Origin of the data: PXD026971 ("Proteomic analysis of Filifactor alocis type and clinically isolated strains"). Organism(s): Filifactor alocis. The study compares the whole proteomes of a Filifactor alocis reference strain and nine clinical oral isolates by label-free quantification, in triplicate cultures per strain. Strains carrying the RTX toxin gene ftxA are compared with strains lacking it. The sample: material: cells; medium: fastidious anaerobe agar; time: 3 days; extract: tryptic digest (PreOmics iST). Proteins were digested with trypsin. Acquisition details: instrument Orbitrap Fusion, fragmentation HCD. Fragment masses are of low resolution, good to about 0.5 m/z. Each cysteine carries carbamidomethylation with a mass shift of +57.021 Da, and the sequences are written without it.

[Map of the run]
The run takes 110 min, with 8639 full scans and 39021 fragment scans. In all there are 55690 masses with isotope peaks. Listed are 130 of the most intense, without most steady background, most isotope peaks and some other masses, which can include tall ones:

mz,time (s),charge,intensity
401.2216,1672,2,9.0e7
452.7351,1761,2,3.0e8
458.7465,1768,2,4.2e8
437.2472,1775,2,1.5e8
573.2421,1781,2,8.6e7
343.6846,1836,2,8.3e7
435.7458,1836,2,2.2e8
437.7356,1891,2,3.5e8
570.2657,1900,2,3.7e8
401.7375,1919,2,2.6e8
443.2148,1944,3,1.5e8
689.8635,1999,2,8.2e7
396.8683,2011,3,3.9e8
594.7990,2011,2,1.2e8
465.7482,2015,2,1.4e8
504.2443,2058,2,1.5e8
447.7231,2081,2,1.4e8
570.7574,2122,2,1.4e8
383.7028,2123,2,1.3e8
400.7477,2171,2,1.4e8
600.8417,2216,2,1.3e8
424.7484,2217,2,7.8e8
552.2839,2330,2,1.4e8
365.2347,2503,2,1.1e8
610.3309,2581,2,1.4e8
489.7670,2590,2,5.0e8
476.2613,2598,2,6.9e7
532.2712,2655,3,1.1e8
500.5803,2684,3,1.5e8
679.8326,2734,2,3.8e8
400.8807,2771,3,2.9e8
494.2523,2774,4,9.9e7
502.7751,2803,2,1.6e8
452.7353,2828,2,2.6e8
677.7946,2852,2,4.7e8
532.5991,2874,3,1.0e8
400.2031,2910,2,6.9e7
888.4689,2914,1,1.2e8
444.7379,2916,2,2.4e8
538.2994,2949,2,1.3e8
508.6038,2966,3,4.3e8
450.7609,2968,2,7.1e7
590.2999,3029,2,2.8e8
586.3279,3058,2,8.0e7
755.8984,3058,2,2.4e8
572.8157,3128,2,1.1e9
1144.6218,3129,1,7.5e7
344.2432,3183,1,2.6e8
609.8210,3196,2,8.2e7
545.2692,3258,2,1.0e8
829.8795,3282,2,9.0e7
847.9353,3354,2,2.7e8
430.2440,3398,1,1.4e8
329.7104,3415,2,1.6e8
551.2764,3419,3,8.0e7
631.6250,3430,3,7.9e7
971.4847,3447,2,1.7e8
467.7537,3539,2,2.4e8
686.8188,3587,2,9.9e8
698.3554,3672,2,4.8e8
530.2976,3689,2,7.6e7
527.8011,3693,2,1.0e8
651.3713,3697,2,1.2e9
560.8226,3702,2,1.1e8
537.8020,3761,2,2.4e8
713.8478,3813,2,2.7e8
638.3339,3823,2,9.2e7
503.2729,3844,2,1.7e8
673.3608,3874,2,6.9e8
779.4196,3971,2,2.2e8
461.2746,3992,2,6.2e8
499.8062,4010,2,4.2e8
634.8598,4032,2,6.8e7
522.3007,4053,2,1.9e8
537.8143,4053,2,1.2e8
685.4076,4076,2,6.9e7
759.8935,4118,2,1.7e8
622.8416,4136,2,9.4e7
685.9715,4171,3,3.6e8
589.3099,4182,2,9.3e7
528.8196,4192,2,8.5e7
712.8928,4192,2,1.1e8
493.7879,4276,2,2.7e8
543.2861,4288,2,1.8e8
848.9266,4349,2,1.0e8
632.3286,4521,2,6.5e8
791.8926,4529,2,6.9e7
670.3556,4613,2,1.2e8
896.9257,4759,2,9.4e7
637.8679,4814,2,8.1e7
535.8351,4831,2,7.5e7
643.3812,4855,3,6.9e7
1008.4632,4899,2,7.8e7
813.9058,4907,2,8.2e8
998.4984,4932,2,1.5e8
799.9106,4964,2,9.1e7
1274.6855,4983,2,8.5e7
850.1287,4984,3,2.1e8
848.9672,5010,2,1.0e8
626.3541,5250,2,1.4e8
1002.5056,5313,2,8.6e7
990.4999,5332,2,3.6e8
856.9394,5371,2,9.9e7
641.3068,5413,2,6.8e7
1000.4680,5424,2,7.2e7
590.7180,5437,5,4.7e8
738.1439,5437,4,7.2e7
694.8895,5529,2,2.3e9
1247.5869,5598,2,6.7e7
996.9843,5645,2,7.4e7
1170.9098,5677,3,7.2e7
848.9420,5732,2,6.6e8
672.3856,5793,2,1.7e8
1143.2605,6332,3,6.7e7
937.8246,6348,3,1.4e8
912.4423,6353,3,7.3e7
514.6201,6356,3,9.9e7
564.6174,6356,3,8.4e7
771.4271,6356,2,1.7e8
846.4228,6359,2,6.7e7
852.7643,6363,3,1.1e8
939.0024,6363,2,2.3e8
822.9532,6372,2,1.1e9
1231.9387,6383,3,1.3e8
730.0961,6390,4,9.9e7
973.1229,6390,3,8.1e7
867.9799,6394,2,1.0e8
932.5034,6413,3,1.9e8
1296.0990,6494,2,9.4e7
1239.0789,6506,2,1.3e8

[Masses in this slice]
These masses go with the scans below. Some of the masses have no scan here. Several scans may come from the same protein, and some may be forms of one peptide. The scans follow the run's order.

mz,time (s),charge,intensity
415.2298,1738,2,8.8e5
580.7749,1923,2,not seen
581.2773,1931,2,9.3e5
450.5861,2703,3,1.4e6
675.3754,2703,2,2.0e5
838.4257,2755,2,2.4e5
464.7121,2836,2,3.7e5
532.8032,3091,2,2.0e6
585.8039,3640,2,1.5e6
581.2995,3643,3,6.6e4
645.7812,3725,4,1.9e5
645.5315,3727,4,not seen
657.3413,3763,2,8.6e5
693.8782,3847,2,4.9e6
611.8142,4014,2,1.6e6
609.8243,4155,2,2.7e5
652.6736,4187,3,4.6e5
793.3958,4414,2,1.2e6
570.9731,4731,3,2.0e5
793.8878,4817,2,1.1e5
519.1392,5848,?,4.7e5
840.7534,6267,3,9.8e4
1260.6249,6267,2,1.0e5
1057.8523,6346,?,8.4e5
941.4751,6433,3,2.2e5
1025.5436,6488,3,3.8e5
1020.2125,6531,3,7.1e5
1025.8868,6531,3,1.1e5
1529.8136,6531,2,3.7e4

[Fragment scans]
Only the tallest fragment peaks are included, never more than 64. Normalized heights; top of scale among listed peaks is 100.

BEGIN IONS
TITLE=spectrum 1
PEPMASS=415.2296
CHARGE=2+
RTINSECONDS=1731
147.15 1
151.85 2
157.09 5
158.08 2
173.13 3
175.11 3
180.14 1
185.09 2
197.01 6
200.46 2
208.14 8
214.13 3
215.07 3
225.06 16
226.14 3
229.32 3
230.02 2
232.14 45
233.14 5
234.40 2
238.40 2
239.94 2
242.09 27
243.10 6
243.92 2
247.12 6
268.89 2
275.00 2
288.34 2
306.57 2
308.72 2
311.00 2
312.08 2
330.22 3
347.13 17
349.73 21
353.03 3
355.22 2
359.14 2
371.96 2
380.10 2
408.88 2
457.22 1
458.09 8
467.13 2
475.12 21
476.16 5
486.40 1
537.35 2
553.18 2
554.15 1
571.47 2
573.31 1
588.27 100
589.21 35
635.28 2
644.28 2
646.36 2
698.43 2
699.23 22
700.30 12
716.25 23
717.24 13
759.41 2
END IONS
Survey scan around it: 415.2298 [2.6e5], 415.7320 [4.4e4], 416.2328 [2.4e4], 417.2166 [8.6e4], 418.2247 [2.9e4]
Putative IDs: {"IQLQDGR": "99%"}
Marked peaks: 157.09 is y1-H2O, 175.11 is y1, 215.07 is y2-NH3, 225.06 is b2-NH3, 232.14 is y2, 242.09 is b2, 347.13 is y3, 349.73 is y6-H2O^2, 458.09 is y4-NH3, 475.12 is y4, 476.16 is y4 iso1, 588.27 is y5, 589.21 is y5 iso1, 699.23 is y6-NH3, 700.30 is y6-NH3 iso1, 716.25 is y6, 717.24 is y6 iso1

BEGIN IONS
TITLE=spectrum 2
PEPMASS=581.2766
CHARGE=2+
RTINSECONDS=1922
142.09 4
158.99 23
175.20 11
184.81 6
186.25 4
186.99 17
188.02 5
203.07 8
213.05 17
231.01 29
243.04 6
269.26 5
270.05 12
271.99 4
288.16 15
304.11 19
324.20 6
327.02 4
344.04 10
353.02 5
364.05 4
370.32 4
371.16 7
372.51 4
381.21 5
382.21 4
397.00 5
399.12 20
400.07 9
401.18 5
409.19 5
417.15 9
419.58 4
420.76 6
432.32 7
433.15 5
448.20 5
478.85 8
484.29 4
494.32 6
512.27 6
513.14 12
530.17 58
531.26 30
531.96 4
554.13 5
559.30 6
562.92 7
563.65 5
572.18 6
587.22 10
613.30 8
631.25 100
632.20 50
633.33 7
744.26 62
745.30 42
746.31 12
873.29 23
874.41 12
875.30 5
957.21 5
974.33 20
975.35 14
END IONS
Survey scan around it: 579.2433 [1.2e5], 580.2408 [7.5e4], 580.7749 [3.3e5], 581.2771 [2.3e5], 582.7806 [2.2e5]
Putative IDs: {"GETEITPEER selected as M+1": "99%"}
Marked peaks: 158.99 is a2, 175.20 is y1, 186.99 is b2, 270.05 is b3-H2O, 288.16 is b3, 304.11 is y2, 399.12 is b4-H2O, 417.15 is b4, 433.15 is y3, 513.14 is y4-NH3, 530.17 is y4 or b5, 613.30 is b6-H2O or y5-H2O, 631.25 is y5, 632.20 is y5 iso1, 744.26 is y6, 873.29 is y7, 874.41 is y7 iso1, 974.33 is y8, 975.35 is y8 iso1

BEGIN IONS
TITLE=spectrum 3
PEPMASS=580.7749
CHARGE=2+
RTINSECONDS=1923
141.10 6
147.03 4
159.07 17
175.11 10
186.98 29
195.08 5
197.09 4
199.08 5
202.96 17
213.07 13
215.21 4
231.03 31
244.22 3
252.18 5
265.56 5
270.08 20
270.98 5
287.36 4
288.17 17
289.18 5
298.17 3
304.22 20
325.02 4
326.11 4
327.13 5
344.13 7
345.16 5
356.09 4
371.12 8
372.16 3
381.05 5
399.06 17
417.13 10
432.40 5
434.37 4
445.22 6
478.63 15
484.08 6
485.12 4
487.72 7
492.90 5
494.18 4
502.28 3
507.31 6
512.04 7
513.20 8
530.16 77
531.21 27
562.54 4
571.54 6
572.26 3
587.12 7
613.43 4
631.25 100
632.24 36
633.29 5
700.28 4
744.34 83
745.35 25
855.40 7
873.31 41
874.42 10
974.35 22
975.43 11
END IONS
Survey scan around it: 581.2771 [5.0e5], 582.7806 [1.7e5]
Putative IDs: {"GETEITPEER": "99%"}
Marked peaks: 159.07 is a2, 175.11 is y1, 186.98 is b2, 270.08 is b3-H2O, 288.17 is b3, 304.22 is y2, 399.06 is b4-H2O, 417.13 is b4, 487.72 is y8^2, 513.20 is y4-NH3, 530.16 is y4 or b5, 631.25 is y5, 632.24 is y5 iso1, 700.28 is a7, 744.34 is y6, 745.35 is y6 iso1, 855.40 is y7-H2O, 873.31 is y7, 874.42 is y7 iso1, 974.35 is y8, 975.43 is y8 iso1

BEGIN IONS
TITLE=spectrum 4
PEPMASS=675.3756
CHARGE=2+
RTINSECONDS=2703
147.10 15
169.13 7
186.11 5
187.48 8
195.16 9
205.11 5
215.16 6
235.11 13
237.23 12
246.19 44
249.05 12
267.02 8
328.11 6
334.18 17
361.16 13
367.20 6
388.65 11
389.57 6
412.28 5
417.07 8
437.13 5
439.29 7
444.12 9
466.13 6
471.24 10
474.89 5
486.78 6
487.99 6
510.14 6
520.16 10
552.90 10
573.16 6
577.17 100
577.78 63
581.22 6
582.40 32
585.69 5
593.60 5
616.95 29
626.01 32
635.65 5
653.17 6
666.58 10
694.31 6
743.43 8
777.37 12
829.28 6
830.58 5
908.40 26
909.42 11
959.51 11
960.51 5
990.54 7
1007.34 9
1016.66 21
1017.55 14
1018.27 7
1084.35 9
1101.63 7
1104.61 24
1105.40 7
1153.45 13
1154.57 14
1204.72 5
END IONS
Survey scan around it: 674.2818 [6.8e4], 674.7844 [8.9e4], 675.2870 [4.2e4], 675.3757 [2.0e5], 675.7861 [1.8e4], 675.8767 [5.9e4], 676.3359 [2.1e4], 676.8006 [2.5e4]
Putative IDs: {"VPHGESGIIVDVK": "99%"}
Marked peaks: 147.10 is y1, 169.13 is a2, 246.19 is y2, 334.18 is b3, 361.16 is y3, 471.24 is y9-H2O^2, 520.16 is b5, 552.90 is b11^2, 577.17 is y11^2, 616.95 is y12-H2O^2, 626.01 is y12^2, 666.58 is prec-H2O^2, 743.43 is y7, 777.37 is b8, 830.58 is y8, 959.51 is y9, 960.51 is y9 iso1, 1016.66 is y10, 1017.55 is y10 iso1, 1104.61 is b11

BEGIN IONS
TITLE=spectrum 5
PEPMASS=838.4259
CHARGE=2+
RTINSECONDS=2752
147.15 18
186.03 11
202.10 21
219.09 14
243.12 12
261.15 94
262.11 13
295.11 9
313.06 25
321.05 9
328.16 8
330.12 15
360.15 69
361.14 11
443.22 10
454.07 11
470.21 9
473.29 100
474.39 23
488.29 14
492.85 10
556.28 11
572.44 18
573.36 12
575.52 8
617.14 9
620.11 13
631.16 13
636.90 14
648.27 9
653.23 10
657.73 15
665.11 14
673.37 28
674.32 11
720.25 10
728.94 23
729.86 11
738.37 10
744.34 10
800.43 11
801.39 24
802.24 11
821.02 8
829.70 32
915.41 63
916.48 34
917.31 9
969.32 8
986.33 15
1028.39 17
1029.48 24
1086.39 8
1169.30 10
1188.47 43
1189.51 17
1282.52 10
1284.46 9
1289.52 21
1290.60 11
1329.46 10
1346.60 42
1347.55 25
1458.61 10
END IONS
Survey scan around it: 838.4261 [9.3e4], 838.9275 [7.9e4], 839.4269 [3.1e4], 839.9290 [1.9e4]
Putative IDs: {"SNQGTCINQTVIVNK": "99%"}
Marked peaks: 147.15 is y1, 202.10 is b2, 243.12 is y2-H2O, 261.15 is y2, 313.06 is b3-NH3, 330.12 is b3, 360.15 is y3, 361.14 is y3 iso1, 470.21 is b5-H2O, 473.29 is y4, 474.39 is y4 iso1, 488.29 is b5, 572.44 is y5, 620.11 is a6, 631.16 is b6-NH3, 648.27 is b6, 673.37 is y6, 674.32 is y6 iso1, 744.34 is b7-NH3, 801.39 is y7, 802.24 is y7 iso1, 829.70 is prec-H2O^2, 915.41 is y8, 916.48 is y8 iso1, 986.33 is b9-NH3, 1028.39 is y9, 1086.39 is b10-H2O, 1188.47 is y10, 1189.51 is y10 iso1, 1289.52 is y11, 1290.60 is y11 iso1, 1346.60 is y12, 1347.55 is y12 iso1

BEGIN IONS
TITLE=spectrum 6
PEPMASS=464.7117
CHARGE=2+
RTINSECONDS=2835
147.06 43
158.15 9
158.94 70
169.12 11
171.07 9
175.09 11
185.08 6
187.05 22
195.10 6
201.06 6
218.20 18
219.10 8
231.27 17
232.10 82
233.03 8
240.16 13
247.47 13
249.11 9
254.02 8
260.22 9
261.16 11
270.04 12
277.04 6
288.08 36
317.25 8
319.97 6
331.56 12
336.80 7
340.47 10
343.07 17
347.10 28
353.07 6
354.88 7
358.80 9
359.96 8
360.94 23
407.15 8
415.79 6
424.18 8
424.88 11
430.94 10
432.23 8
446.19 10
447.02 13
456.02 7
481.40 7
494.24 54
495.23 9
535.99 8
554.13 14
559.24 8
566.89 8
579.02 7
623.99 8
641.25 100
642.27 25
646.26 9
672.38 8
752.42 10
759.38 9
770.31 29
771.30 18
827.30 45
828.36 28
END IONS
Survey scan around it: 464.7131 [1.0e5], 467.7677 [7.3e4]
Putative IDs: {"TGEFFDGR": "99%"}
Marked peaks: 158.94 is b2, 175.09 is y1, 232.10 is y2, 270.04 is b3-H2O, 288.08 is b3, 347.10 is y3, 407.15 is a4, 494.24 is y4, 495.23 is y4 iso1, 641.25 is y5, 642.27 is y5 iso1, 770.31 is y6, 771.30 is y6 iso1, 827.30 is y7, 828.36 is y7 iso1

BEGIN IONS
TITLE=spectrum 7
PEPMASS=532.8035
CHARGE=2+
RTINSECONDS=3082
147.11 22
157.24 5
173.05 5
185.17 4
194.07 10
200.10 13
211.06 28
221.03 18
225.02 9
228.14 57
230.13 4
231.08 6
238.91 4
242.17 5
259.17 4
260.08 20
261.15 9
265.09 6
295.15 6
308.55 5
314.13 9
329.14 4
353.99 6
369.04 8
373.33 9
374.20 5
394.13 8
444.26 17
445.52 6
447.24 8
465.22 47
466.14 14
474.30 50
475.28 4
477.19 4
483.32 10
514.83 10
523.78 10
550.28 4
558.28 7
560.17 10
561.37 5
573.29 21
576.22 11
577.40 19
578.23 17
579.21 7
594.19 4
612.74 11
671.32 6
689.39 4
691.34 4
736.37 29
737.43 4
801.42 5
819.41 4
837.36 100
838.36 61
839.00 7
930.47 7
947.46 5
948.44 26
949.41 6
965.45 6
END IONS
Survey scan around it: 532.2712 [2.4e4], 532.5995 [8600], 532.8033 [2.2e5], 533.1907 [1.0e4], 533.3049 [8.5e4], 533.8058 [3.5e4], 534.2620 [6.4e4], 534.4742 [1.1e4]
Putative IDs: {"VQTYEAIIK": "99%"}
Marked peaks: 147.11 is y1, 200.10 is a2, 211.06 is b2-NH3, 228.14 is b2, 242.17 is y2-H2O, 260.08 is y2, 329.14 is b3, 373.33 is y3, 444.26 is y4, 474.30 is y8-H2O^2 or b4-H2O, 483.32 is y8^2, 523.78 is prec-H2O^2, 573.29 is y5, 736.37 is y6, 737.43 is y6 iso1, 819.41 is y7-H2O, 837.36 is y7, 838.36 is y7 iso1, 947.46 is y8-H2O, 948.44 is y8-NH3, 949.41 is y8-NH3 iso1, 965.45 is y8

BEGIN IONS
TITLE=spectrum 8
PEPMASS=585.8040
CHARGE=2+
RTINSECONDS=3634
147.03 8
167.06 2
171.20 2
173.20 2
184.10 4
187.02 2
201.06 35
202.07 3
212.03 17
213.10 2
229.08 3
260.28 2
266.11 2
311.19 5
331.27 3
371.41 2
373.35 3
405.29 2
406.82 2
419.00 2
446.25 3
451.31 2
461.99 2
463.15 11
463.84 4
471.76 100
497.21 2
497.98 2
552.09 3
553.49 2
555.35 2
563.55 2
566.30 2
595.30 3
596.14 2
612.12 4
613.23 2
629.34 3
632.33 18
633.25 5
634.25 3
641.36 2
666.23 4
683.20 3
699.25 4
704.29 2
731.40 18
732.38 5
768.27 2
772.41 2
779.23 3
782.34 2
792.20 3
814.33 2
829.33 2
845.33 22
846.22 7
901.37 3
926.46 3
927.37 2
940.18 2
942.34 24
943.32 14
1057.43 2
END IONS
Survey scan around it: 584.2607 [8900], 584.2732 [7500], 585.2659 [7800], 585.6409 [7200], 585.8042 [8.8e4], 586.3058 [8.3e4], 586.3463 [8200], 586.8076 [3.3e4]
Putative IDs: {"DIPNVGEDAIK": "99%"}
Marked peaks: 147.03 is y1, 201.06 is a2, 212.03 is b2-NH3, 229.08 is b2, 260.28 is y2, 331.27 is y3, 446.25 is y4, 463.15 is y9-H2O^2 or y9-NH3^2, 471.76 is y9^2, 632.33 is y6, 633.25 is y6 iso1, 731.40 is y7, 732.38 is y7 iso1, 845.33 is y8, 846.22 is y8 iso1, 942.34 is y9, 943.32 is y9 iso1

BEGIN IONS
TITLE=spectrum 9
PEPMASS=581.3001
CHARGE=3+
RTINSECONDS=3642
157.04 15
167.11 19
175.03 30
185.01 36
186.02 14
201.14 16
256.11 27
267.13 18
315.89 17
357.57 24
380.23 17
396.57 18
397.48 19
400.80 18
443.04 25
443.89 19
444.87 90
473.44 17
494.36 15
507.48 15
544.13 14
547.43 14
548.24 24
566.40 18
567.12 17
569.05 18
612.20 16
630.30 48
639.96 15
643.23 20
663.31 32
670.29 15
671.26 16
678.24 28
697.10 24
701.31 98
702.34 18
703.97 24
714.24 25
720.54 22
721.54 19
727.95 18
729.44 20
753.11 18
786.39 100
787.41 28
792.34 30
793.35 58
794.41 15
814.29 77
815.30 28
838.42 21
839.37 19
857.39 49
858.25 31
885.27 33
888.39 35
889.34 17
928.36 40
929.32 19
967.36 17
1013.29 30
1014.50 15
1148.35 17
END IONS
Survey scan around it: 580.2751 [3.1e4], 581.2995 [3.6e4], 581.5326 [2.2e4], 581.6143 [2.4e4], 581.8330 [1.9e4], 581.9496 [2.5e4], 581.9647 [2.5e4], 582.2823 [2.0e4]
Putative IDs: {"RENGDELAAGVNELVR": "99%"}
Marked peaks: 157.04 is y1-H2O, 175.03 is y1, 256.11 is y2-H2O, 443.04 is b8^2, 507.48 is b10^2, 544.13 is a5, 630.30 is y5, 643.23 is y12^2, 678.24 is b13^2, 701.31 is b6, 702.34 is b6 iso1, 729.44 is y6, 786.39 is y7, 787.41 is y7 iso1, 793.35 is y15^2, 814.29 is b7, 815.30 is b7 iso1, 857.39 is y8, 858.25 is y8 iso1, 885.27 is b8, 928.36 is y9, 929.32 is y9 iso1, 1013.29 is b10

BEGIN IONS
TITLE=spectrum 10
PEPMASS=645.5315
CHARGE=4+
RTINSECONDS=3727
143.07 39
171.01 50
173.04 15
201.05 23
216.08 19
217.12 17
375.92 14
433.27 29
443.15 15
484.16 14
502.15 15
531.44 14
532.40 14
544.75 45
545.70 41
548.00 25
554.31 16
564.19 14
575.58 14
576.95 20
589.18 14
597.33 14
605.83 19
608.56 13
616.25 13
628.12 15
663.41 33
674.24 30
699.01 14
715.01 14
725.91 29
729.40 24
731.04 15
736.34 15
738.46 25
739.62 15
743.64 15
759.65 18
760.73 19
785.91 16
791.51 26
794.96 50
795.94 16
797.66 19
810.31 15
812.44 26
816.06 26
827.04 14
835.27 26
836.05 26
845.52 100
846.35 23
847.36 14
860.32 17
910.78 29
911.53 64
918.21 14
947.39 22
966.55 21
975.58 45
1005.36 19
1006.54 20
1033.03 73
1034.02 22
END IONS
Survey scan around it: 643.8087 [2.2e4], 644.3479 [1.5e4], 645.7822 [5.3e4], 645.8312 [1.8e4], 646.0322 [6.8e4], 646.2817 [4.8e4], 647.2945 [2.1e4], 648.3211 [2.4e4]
Putative IDs: {"VAESQDEMTIEDHFHYVDEER": "99%"}
Marked peaks: 143.07 is a2, 171.01 is b2, 433.27 is y3, 548.00 is y4 or y8^2, 616.25 is y9^2, 674.24 is y10^2, 738.46 is y11^2, 743.64 is b13^2, 794.96 is y12^2, 810.31 is y6, 845.52 is y13^2, 910.78 is y14^2, 947.39 is y7, 975.58 is y15^2, 1033.03 is y16^2

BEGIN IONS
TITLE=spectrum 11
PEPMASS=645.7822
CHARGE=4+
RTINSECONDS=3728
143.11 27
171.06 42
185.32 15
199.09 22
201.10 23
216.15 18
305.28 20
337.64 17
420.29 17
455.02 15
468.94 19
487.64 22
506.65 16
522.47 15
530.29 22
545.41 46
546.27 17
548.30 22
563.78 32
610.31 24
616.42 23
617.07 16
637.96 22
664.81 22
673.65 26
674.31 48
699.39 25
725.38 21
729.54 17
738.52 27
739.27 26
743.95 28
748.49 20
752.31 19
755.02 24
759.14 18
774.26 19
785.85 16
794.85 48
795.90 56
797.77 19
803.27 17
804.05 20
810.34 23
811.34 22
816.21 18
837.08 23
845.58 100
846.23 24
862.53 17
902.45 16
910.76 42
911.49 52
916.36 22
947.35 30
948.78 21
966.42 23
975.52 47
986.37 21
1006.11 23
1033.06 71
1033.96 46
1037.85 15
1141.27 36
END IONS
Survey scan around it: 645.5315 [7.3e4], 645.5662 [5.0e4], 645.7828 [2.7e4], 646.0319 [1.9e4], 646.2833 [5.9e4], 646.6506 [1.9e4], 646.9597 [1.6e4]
Putative IDs: {"VAESQDEMTIEDHFHYVDEER selected as M+1": "99%"}
Marked peaks: 143.11 is a2, 171.06 is b2, 530.29 is y4-H2O or y12^3, 548.30 is y4, 616.42 is y9^2, 673.65 is y10^2, 738.52 is y11^2, 759.14 is b7, 794.85 is y12^2, 810.34 is y6, 845.58 is y13^2, 910.76 is y14^2, 947.35 is y7, 975.52 is y15^2, 1033.06 is y16^2

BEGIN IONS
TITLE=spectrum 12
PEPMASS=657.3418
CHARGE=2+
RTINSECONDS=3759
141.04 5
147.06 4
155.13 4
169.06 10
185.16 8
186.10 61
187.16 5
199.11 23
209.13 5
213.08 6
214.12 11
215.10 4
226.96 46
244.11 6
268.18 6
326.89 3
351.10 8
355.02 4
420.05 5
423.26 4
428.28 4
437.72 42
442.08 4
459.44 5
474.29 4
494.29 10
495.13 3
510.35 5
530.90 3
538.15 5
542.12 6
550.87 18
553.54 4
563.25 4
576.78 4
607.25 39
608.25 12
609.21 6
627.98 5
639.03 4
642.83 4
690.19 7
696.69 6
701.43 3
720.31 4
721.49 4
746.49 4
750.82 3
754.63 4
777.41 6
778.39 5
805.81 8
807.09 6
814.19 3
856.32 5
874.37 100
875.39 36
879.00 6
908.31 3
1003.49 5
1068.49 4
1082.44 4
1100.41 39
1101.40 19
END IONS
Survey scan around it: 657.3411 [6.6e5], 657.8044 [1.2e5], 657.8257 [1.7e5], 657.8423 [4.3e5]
Putative IDs: {"NVPEPGIPESFK": "99%"}
Marked peaks: 147.06 is y1, 186.10 is a2, 214.12 is b2, 423.26 is b4-NH3, 437.72 is y8^2, 510.35 is y4, 550.87 is y10^2, 607.25 is y5, 608.25 is y5 iso1, 720.31 is y6, 777.41 is y7, 856.32 is y8-H2O, 874.37 is y8, 875.39 is y8 iso1, 1082.44 is y10-H2O, 1100.41 is y10, 1101.40 is y10 iso1

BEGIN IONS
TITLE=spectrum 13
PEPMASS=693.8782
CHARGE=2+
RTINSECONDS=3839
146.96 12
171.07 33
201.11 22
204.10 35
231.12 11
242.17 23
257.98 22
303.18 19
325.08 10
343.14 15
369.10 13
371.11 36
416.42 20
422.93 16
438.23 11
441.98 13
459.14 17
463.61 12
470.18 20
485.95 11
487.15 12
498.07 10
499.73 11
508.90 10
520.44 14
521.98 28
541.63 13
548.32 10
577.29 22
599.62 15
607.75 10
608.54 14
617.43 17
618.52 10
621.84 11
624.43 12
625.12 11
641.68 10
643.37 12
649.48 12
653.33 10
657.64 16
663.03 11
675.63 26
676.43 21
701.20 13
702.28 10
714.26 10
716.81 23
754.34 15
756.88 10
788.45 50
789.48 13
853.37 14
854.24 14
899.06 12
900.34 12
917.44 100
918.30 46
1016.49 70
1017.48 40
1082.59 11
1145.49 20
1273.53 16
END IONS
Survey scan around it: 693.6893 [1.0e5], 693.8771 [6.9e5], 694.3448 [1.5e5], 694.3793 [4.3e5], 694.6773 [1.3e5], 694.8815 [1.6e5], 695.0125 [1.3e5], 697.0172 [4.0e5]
Putative IDs: {"IGAEVESGDILVGK": "99%"}
Marked peaks: 146.96 is y1, 171.07 is b2, 204.10 is y2, 242.17 is b3, 303.18 is y3, 343.14 is a4, 371.11 is b4, 470.18 is b5, 508.90 is y10^2, 788.45 is y8, 789.48 is y8 iso1, 917.44 is y9, 918.30 is y9 iso1, 1016.49 is y10, 1017.48 is y10 iso1, 1145.49 is y11, 1273.53 is y13

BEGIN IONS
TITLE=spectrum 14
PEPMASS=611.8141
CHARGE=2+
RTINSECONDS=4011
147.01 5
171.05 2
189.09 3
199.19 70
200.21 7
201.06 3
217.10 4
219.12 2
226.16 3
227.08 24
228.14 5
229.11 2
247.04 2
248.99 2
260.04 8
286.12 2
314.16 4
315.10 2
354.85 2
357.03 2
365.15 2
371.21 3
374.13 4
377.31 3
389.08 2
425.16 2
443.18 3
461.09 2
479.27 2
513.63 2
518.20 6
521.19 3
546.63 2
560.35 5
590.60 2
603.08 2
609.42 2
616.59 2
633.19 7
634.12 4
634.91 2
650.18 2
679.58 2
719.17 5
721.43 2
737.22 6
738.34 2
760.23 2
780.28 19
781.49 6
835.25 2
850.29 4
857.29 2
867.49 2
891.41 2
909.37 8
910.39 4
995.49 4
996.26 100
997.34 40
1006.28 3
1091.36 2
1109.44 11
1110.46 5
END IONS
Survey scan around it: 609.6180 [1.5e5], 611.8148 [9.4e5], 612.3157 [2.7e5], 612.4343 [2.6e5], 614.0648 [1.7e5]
Putative IDs: {"LLSEFDEEIK": "99%"}
Marked peaks: 147.01 is y1, 199.19 is a2, 227.08 is b2, 260.04 is y2, 286.12 is a3, 314.16 is b3, 371.21 is y3-H2O, 425.16 is b4-H2O, 443.18 is b4, 518.20 is y4, 633.19 is y5, 780.28 is y6, 891.41 is y7-H2O, 909.37 is y7, 910.39 is y7 iso1, 996.26 is y8, 997.34 is y8 iso1, 1091.36 is y9-H2O, 1109.44 is y9, 1110.46 is y9 iso1

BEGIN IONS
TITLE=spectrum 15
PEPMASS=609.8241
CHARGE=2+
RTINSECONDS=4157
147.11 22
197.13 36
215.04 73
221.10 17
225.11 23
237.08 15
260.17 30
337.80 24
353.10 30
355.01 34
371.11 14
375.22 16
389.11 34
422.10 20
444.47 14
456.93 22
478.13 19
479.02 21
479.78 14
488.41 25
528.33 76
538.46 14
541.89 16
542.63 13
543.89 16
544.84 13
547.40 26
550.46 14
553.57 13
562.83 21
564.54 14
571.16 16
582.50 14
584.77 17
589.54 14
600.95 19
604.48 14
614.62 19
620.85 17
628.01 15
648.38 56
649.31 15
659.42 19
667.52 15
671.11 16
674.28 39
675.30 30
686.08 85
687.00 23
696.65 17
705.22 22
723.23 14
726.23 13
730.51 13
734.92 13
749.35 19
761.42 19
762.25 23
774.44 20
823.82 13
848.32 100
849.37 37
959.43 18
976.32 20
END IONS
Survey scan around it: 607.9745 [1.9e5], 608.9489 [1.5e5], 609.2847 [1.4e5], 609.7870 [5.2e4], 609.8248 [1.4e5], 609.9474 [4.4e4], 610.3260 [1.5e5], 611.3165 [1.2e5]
Putative IDs: {"ELQSLCLDIK": "99%"}
Marked peaks: 147.11 is y1, 215.04 is a2, 225.11 is b2-H2O, 260.17 is y2, 353.10 is b3-H2O, 371.11 is b3, 375.22 is y3, 488.41 is y4, 600.95 is prec-H2O^2, 648.38 is y5, 649.31 is y5 iso1, 761.42 is y6, 848.32 is y7, 849.37 is y7 iso1, 959.43 is b8

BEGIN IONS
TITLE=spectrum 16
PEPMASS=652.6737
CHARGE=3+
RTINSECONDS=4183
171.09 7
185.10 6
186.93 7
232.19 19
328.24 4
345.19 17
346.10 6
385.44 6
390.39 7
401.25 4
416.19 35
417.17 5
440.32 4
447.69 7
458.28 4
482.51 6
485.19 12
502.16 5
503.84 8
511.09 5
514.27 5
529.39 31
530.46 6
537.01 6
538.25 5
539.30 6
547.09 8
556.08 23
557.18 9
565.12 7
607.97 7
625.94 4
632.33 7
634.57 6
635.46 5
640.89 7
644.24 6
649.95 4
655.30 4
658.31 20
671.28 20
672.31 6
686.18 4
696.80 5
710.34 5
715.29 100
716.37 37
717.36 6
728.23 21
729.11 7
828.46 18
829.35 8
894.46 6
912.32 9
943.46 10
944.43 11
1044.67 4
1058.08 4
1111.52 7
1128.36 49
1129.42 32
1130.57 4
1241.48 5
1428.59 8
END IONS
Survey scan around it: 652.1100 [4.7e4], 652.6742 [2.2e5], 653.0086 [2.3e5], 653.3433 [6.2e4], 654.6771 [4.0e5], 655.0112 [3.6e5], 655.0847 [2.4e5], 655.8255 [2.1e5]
Putative IDs: {"KGDAIADGPSTDLGEIALGR": "99%"}
Marked peaks: 232.19 is y2, 345.19 is y3, 416.19 is y4, 417.17 is y4 iso1, 447.69 is b10-H2O^2, 485.19 is b5, 529.39 is y5, 530.46 is y5 iso1, 539.30 is b6-NH3, 649.95 is b14^2, 658.31 is y6, 671.28 is b7, 672.31 is b7 iso1, 710.34 is b8-H2O, 715.29 is y7, 716.37 is y7 iso1, 728.23 is b8, 729.11 is b8 iso1, 828.46 is y8, 829.35 is y8 iso1, 894.46 is b10-H2O, 912.32 is b10, 943.46 is y9, 1128.36 is b12, 1129.42 is b12 iso1, 1241.48 is b13

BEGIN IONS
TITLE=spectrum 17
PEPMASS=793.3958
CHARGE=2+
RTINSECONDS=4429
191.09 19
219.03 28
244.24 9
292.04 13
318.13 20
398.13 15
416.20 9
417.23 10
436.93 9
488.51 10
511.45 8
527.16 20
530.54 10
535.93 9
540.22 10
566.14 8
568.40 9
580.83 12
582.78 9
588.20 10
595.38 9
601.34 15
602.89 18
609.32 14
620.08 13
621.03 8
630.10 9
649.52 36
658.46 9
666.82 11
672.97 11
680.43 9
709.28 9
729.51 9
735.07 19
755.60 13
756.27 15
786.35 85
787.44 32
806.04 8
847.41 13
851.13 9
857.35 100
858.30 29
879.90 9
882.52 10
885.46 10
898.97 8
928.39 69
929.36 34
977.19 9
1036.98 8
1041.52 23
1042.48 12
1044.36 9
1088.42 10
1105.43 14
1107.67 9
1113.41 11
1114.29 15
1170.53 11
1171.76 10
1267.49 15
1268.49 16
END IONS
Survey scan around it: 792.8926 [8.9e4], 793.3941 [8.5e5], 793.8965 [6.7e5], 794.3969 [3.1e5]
Against scan 9, the neutral mass is about 156.10 Da lighter. The peaks in common include scan 9's y7, y8 and y9.
Putative IDs: {"ENGDELAAGVNELVR": "99%"}
Marked peaks: 244.24 is b2, 398.13 is b4-H2O, 416.20 is b4, 527.16 is b5-H2O, 630.10 is y5 or a6, 786.35 is y7, 787.44 is y7 iso1, 857.35 is y8, 858.30 is y8 iso1, 928.39 is y9, 929.36 is y9 iso1, 1041.52 is y10, 1042.48 is y10 iso1, 1170.53 is y11

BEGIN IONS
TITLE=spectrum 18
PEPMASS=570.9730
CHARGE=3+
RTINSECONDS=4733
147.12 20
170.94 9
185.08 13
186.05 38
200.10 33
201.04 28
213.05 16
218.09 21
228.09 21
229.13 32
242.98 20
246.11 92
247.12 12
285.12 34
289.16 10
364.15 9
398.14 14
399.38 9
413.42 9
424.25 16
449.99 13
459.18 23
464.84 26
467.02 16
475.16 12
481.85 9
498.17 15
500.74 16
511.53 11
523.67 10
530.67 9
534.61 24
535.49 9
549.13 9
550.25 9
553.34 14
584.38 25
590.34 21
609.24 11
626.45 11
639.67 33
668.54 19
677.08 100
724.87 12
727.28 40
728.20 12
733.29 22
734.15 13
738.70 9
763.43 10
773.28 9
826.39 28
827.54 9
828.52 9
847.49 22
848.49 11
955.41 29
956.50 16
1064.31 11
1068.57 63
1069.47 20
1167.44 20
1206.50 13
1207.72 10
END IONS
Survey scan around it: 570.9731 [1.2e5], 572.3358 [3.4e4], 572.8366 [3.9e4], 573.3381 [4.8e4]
Putative IDs: {"MNIGQVLEVHMGLAAK": "99%"}
Marked peaks: 147.12 is y1, 200.10 is y2-H2O, 218.09 is y2, 228.09 is b2-H2O, 246.11 is b2, 289.16 is y3, 364.15 is y7^2, 398.14 is b4-H2O, 459.18 is y5, 534.61 is y10^2, 584.38 is y11^2, 590.34 is y6, 677.08 is y13^2, 727.28 is y7, 728.20 is y7 iso1, 733.29 is y14^2, 826.39 is y8, 827.54 is y8 iso1, 955.41 is y9, 956.50 is y9 iso1, 1068.57 is y10, 1069.47 is y10 iso1, 1167.44 is y11

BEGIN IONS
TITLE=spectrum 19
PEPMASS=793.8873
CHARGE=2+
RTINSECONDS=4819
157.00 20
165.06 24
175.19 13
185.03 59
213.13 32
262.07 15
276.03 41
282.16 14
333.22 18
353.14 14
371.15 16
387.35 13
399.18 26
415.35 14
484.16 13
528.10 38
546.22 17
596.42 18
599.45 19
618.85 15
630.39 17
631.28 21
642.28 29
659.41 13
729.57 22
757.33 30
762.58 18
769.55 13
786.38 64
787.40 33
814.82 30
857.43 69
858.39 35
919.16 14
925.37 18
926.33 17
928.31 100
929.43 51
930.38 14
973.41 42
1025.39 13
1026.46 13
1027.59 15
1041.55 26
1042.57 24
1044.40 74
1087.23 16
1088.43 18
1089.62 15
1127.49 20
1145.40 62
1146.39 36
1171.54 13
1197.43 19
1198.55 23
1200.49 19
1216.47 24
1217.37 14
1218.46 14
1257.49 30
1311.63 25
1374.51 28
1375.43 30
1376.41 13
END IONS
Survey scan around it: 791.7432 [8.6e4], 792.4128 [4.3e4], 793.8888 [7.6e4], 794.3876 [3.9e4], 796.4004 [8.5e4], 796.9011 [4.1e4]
Relative to scan 17, this peptide measures about 0.98 Da heavier. Shared peaks include that scan's y7, y8, y9 and y10.
Putative IDs: {"EN[+0.9840]GDELAAGVNELVR": "99%"}
Marked peaks: 157.00 is y1-H2O, 175.19 is y1, 387.35 is y3, 528.10 is b5-H2O, 546.22 is b5, 630.39 is y5, 631.28 is a6, 642.28 is b6-NH3, 729.57 is y14^2 or y6, 786.38 is y7, 787.40 is y7 iso1, 857.43 is y8, 928.31 is y9, 929.43 is y9 iso1, 1041.55 is y10, 1200.49 is b12

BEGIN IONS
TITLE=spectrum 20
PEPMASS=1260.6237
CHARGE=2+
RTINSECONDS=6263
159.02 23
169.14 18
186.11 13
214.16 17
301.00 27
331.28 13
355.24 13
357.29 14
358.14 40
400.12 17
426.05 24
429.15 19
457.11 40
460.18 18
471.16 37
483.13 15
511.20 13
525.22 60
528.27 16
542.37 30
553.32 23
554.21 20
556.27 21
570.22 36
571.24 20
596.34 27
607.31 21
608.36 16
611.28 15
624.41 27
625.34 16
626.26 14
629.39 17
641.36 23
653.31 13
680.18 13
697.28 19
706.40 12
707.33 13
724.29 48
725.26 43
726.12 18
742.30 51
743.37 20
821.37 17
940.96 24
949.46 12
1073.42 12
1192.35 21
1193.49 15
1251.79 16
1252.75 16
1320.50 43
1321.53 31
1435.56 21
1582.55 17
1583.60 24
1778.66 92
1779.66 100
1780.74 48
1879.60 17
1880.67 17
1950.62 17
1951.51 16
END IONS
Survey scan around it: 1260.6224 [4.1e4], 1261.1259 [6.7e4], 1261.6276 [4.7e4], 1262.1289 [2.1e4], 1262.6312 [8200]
Putative IDs: {"LGWNVATPVFDGANEQDVFEALK": "99%"}
Marked peaks: 159.02 is W immonium, 331.28 is y3, 357.29 is b3, 460.18 is y4, 471.16 is b4, 542.37 is a5, 553.32 is b5-NH3, 570.22 is b5, 607.31 is y5, 624.41 is b6-NH3, 641.36 is b6, 706.40 is y6, 724.29 is b7-H2O, 742.30 is b7, 743.37 is b7 iso1, 821.37 is y7 or b8-H2O, 949.46 is y8, 1192.35 is y10, 1193.49 is y10 iso1, 1251.79 is prec-H2O^2, 1320.50 is y12, 1321.53 is y12 iso1, 1435.56 is y13, 1582.55 is y14, 1778.66 is y16, 1779.66 is y16 iso1, 1879.60 is y17, 1880.67 is y17 iso1, 1950.62 is y18, 1951.51 is y18 iso1

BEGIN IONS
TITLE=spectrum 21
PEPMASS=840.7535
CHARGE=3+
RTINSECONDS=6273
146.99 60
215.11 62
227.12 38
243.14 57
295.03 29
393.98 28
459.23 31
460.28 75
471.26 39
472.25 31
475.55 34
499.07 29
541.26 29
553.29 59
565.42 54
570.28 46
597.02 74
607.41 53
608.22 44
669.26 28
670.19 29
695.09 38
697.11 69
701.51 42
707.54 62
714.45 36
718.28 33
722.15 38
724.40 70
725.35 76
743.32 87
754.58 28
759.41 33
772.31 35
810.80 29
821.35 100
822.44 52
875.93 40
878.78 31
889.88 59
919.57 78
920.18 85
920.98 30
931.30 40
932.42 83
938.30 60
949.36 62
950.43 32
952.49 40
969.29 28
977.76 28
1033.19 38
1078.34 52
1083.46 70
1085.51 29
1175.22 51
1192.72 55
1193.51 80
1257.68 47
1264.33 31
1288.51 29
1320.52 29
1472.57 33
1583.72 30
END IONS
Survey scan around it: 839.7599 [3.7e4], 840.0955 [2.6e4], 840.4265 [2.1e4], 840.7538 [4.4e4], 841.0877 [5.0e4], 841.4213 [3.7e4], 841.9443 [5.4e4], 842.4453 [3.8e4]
The same neutral mass as scan 20, in a different charge state and at about the same time. The peaks in common include that scan's b4, b5, y4, y5, y8, y10 and y12.
Putative IDs: {"LGWNVATPVFDGANEQDVFEALK": "99%"}
Marked peaks: 146.99 is y1, 460.28 is y4, 471.26 is b4, 570.28 is b5, 607.41 is y5, 718.28 is y13^2, 722.15 is b14^2, 821.35 is y7, 822.44 is y7 iso1, 889.88 is y16^2, 938.30 is b9, 949.36 is y8, 950.43 is y8 iso1, 1078.34 is y9, 1085.51 is b10, 1192.72 is y10, 1257.68 is b12, 1320.52 is y12

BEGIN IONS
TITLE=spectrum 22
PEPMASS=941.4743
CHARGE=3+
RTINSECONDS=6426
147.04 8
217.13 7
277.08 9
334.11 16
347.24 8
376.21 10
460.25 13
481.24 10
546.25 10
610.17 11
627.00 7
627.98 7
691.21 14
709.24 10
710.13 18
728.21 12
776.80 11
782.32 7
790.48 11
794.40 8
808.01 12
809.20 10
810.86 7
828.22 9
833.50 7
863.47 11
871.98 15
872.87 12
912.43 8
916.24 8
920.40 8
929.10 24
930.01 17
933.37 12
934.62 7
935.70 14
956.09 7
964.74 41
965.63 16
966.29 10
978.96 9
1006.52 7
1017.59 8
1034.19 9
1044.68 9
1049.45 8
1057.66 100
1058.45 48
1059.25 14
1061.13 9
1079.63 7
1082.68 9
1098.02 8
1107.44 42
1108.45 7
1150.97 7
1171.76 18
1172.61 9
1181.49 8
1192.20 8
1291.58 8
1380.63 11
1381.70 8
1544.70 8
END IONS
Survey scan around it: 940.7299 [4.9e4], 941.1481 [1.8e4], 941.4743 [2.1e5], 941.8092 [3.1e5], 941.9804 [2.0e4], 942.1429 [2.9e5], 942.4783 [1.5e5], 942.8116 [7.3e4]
Putative IDs: {"FGEM[+15.9949]EVWALEAYGAAHTLQEILTVK": "99%"}
Marked peaks: 147.04 is y1, 334.11 is b3, 347.24 is y3, 460.25 is y4, 481.24 is b4, 610.17 is b5, 627.00 is y11^2, 691.21 is b6-H2O or y13^2, 709.24 is b6, 776.80 is b14-H2O^2, 808.01 is y15^2, 863.47 is y16-H2O^2, 920.40 is y17-NH3^2 or y17-H2O^2, 929.10 is y17^2, 935.70 is prec-H2O^3, 964.74 is y18^2, 966.29 is b8, 1044.68 is y9, 1057.66 is y19^2, 1061.13 is b19^2, 1079.63 is b9, 1098.02 is y20-H2O^2, 1107.44 is y20^2, 1171.76 is y21^2, 1181.49 is y10, 1380.63 is y13, 1381.70 is y13 iso1

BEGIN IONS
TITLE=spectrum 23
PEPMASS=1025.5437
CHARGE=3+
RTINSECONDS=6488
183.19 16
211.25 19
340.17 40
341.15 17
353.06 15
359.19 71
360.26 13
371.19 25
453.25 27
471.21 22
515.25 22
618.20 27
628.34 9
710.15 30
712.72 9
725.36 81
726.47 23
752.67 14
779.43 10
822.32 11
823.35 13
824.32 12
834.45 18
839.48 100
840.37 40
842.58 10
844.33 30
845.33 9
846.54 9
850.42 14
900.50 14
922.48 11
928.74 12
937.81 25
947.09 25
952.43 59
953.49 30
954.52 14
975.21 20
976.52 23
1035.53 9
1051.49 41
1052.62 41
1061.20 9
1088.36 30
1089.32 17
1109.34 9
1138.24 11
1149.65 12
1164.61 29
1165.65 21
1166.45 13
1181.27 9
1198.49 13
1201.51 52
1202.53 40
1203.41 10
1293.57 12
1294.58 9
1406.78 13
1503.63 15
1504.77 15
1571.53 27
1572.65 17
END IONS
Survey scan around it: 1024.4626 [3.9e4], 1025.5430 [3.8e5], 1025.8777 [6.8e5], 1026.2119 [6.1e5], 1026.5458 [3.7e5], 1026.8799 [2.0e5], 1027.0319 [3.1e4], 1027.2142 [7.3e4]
Putative IDs: {"ILPEEDM[+15.9949]PFLPDGTPLEIVLNPLGVPSR": "99%"}
Marked peaks: 359.19 is y3, 360.26 is y3 iso1, 453.25 is b4, 515.25 is y5, 628.34 is y6, 725.36 is y7, 726.47 is y7 iso1, 752.67 is y14^2, 822.32 is y8-NH3 or y16-H2O^2, 839.48 is y8, 840.37 is y8 iso1, 844.33 is b7, 845.33 is b7 iso1, 937.81 is y18^2, 947.09 is b17-H2O^2, 952.43 is y9, 953.49 is y9 iso1, 1051.49 is y10, 1088.36 is b9, 1089.32 is b9 iso1, 1164.61 is y11, 1165.65 is y11 iso1, 1201.51 is b10, 1202.53 is b10 iso1, 1293.57 is y12, 1294.58 is y12 iso1, 1406.78 is y13, 1503.63 is y14, 1504.77 is y14 iso1, 1571.53 is b14, 1572.65 is b14 iso1

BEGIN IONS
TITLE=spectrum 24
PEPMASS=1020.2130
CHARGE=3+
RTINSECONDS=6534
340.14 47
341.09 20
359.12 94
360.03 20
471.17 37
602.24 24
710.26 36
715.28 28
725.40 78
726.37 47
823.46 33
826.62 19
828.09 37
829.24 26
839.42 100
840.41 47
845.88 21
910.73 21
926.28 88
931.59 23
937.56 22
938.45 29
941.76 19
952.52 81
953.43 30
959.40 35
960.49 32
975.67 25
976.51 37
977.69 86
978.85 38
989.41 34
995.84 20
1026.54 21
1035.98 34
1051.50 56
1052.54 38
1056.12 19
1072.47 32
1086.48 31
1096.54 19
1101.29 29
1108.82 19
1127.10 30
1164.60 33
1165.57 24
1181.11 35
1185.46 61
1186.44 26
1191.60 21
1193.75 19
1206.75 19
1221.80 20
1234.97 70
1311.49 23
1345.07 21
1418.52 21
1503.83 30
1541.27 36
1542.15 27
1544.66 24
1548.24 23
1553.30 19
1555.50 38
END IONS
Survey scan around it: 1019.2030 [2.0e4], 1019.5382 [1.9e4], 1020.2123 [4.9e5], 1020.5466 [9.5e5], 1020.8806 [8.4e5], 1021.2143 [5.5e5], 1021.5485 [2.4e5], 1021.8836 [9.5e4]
Compared with scan 23, the neutral mass is about 15.99 Da lighter. Recurring here: that scan's y3, y7, y8, y9, y10, y11, y14 and y18^2. Moved by the same mass: scan 23's b9 to 1072.47, b10 to 1185.46, b14 to 1555.50.
Putative IDs: {"ILPEEDMPFLPDGTPLEIVLNPLGVPSR": "90%"}
Marked peaks: 359.12 is y3, 360.03 is y3 iso1, 725.40 is y7, 726.37 is y7 iso1, 839.42 is y8, 840.41 is y8 iso1, 937.56 is y18^2, 952.52 is y9, 953.43 is y9 iso1, 1051.50 is y10, 1052.54 is y10 iso1, 1072.47 is b9, 1164.60 is y11, 1165.57 is y11 iso1, 1185.46 is b10, 1186.44 is b10 iso1, 1503.83 is y14, 1555.50 is b14

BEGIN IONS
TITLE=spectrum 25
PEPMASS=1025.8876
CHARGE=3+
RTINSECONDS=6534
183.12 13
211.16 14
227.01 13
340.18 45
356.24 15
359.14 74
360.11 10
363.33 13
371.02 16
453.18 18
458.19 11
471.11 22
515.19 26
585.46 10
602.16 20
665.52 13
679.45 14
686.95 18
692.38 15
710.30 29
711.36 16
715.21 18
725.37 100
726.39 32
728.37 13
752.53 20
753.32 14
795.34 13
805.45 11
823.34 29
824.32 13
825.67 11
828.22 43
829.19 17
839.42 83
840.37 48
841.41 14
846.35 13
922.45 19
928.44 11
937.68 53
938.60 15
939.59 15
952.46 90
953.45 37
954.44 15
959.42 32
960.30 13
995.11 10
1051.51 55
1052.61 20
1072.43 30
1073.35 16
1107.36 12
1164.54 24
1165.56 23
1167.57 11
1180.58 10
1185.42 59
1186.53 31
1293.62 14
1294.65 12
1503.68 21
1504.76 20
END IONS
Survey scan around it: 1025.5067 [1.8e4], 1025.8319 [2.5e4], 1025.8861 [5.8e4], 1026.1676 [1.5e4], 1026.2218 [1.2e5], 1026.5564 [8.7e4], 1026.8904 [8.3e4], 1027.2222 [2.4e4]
Putative IDs: {"ILPEEDM[+15.9949]PFLPDGTPLEIVLNPLGVPSR selected as M+1": "75%", "ILPEEDMPFLP[+15.9949]DGTPLEIVLNPLGVPSR selected as M+1": "5%", "other": "20%"}
Too few site-determining ions to place the modification firmly.
Marked peaks, assuming the first: 227.01 is b2, 359.14 is y3, 360.11 is y3 iso1, 363.33 is y7^2, 453.18 is b4, 458.19 is y4, 515.19 is y5, 725.37 is y7, 726.39 is y7 iso1, 752.53 is y14^2, 839.42 is y8, 840.37 is y8 iso1, 928.44 is y18-H2O^2, 937.68 is y18^2, 952.46 is y9, 953.45 is y9 iso1, 1051.51 is y10, 1052.61 is y10 iso1, 1164.54 is y11, 1180.58 is y22-H2O^2, 1293.62 is y12, 1294.65 is y12 iso1, 1503.68 is y14, 1504.76 is y14 iso1

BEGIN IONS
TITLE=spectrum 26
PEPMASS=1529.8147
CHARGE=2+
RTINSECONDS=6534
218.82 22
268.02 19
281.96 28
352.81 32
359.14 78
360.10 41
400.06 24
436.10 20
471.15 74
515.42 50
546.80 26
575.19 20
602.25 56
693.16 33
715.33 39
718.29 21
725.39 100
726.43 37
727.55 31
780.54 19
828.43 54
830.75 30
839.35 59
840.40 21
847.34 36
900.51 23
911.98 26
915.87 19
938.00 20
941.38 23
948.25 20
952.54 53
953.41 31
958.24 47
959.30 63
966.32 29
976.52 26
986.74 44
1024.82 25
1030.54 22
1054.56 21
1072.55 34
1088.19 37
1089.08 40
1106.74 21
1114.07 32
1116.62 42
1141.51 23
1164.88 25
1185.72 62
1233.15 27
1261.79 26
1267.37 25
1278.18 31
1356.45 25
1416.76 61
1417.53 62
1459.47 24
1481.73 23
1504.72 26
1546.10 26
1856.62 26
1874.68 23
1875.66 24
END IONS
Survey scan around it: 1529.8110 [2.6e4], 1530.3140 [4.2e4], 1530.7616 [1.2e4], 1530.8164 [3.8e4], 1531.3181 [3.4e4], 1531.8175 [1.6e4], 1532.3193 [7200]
Same neutral mass as scan 24, in a different charge state and at about the same time. Recurring here: that scan's b9, b10, y3, y7, y8, y9, y11 and y18^2.
Putative IDs: {"ILPEEDMPFLPDGTPLEIVLNPLGVPSR": "90%"}
Marked peaks: 359.14 is y3, 515.42 is y5, 725.39 is y7, 726.43 is y7 iso1, 828.43 is b7, 839.35 is y8, 840.40 is y8 iso1, 938.00 is y18^2, 952.54 is y9, 953.41 is y9 iso1, 1054.56 is b9-H2O, 1072.55 is b9, 1116.62 is y21^2, 1164.88 is y11, 1185.72 is b10, 1416.76 is y26^2

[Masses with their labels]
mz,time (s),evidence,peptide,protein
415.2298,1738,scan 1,IQLQDGR,rpoB
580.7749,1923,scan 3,GETEITPEER,rpoB
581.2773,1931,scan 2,GETEITPEER selected as M+1,rpoB
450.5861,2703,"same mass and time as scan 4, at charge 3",VPHGESGIIVDVK,rpoB
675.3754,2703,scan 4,VPHGESGIIVDVK,rpoB
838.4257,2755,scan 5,SNQGTCINQTVIVNK,rpoB
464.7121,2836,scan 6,TGEFFDGR,rpoB
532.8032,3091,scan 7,VQTYEAIIK,rpoB
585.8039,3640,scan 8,DIPNVGEDAIK,rpoB
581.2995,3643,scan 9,RENGDELAAGVNELVR,rpoB
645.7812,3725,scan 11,VAESQDEMTIEDHFHYVDEER selected as M+1,rpoB
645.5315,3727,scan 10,VAESQDEMTIEDHFHYVDEER,rpoB
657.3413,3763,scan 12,NVPEPGIPESFK,rpoB
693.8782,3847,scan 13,IGAEVESGDILVGK,rpoB
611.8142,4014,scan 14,LLSEFDEEIK,rpoB
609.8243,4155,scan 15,ELQSLCLDIK,rpoB
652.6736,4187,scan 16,KGDAIADGPSTDLGEIALGR,rpoB
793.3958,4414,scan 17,ENGDELAAGVNELVR,rpoB
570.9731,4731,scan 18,MNIGQVLEVHMGLAAK,rpoB
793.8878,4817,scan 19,EN[+0.9840]GDELAAGVNELVR,rpoB
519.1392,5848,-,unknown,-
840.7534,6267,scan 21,LGWNVATPVFDGANEQDVFEALK,rpoB
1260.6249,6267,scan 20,LGWNVATPVFDGANEQDVFEALK,rpoB
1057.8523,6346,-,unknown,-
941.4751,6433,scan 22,FGEM[+15.9949]EVWALEAYGAAHTLQEILTVK,rpoB
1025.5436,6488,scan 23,ILPEEDM[+15.9949]PFLPDGTPLEIVLNPLGVPSR,rpoB
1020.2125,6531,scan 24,ILPEEDMPFLPDGTPLEIVLNPLGVPSR,rpoB
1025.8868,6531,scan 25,ILPEEDM[+15.9949]PFLPDGTPLEIVLNPLGVPSR selected as M+1 (site uncertain),rpoB
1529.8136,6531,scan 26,ILPEEDMPFLPDGTPLEIVLNPLGVPSR,rpoB

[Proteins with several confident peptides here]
- Scans 1, 2, 3, 4, 5, 6, 7, 8, 9, 10, 11, 12, 13, 14, 15, 16, 17, 18, 19, 20, 21, 22, 23, 24, 25 and 26: 19 peptides of DNA-directed RNA polymerase subunit beta (rpoB, E8RK56). These scans cover residues 739-753, 759-778, 833-843, 853-866, 871-880, 900-912, 916-931, 959-1002, 1004-1026, 1036-1050, 1096-1120, 1128-1136, 1139-1150 and 1155-1195 of its 1244 residues.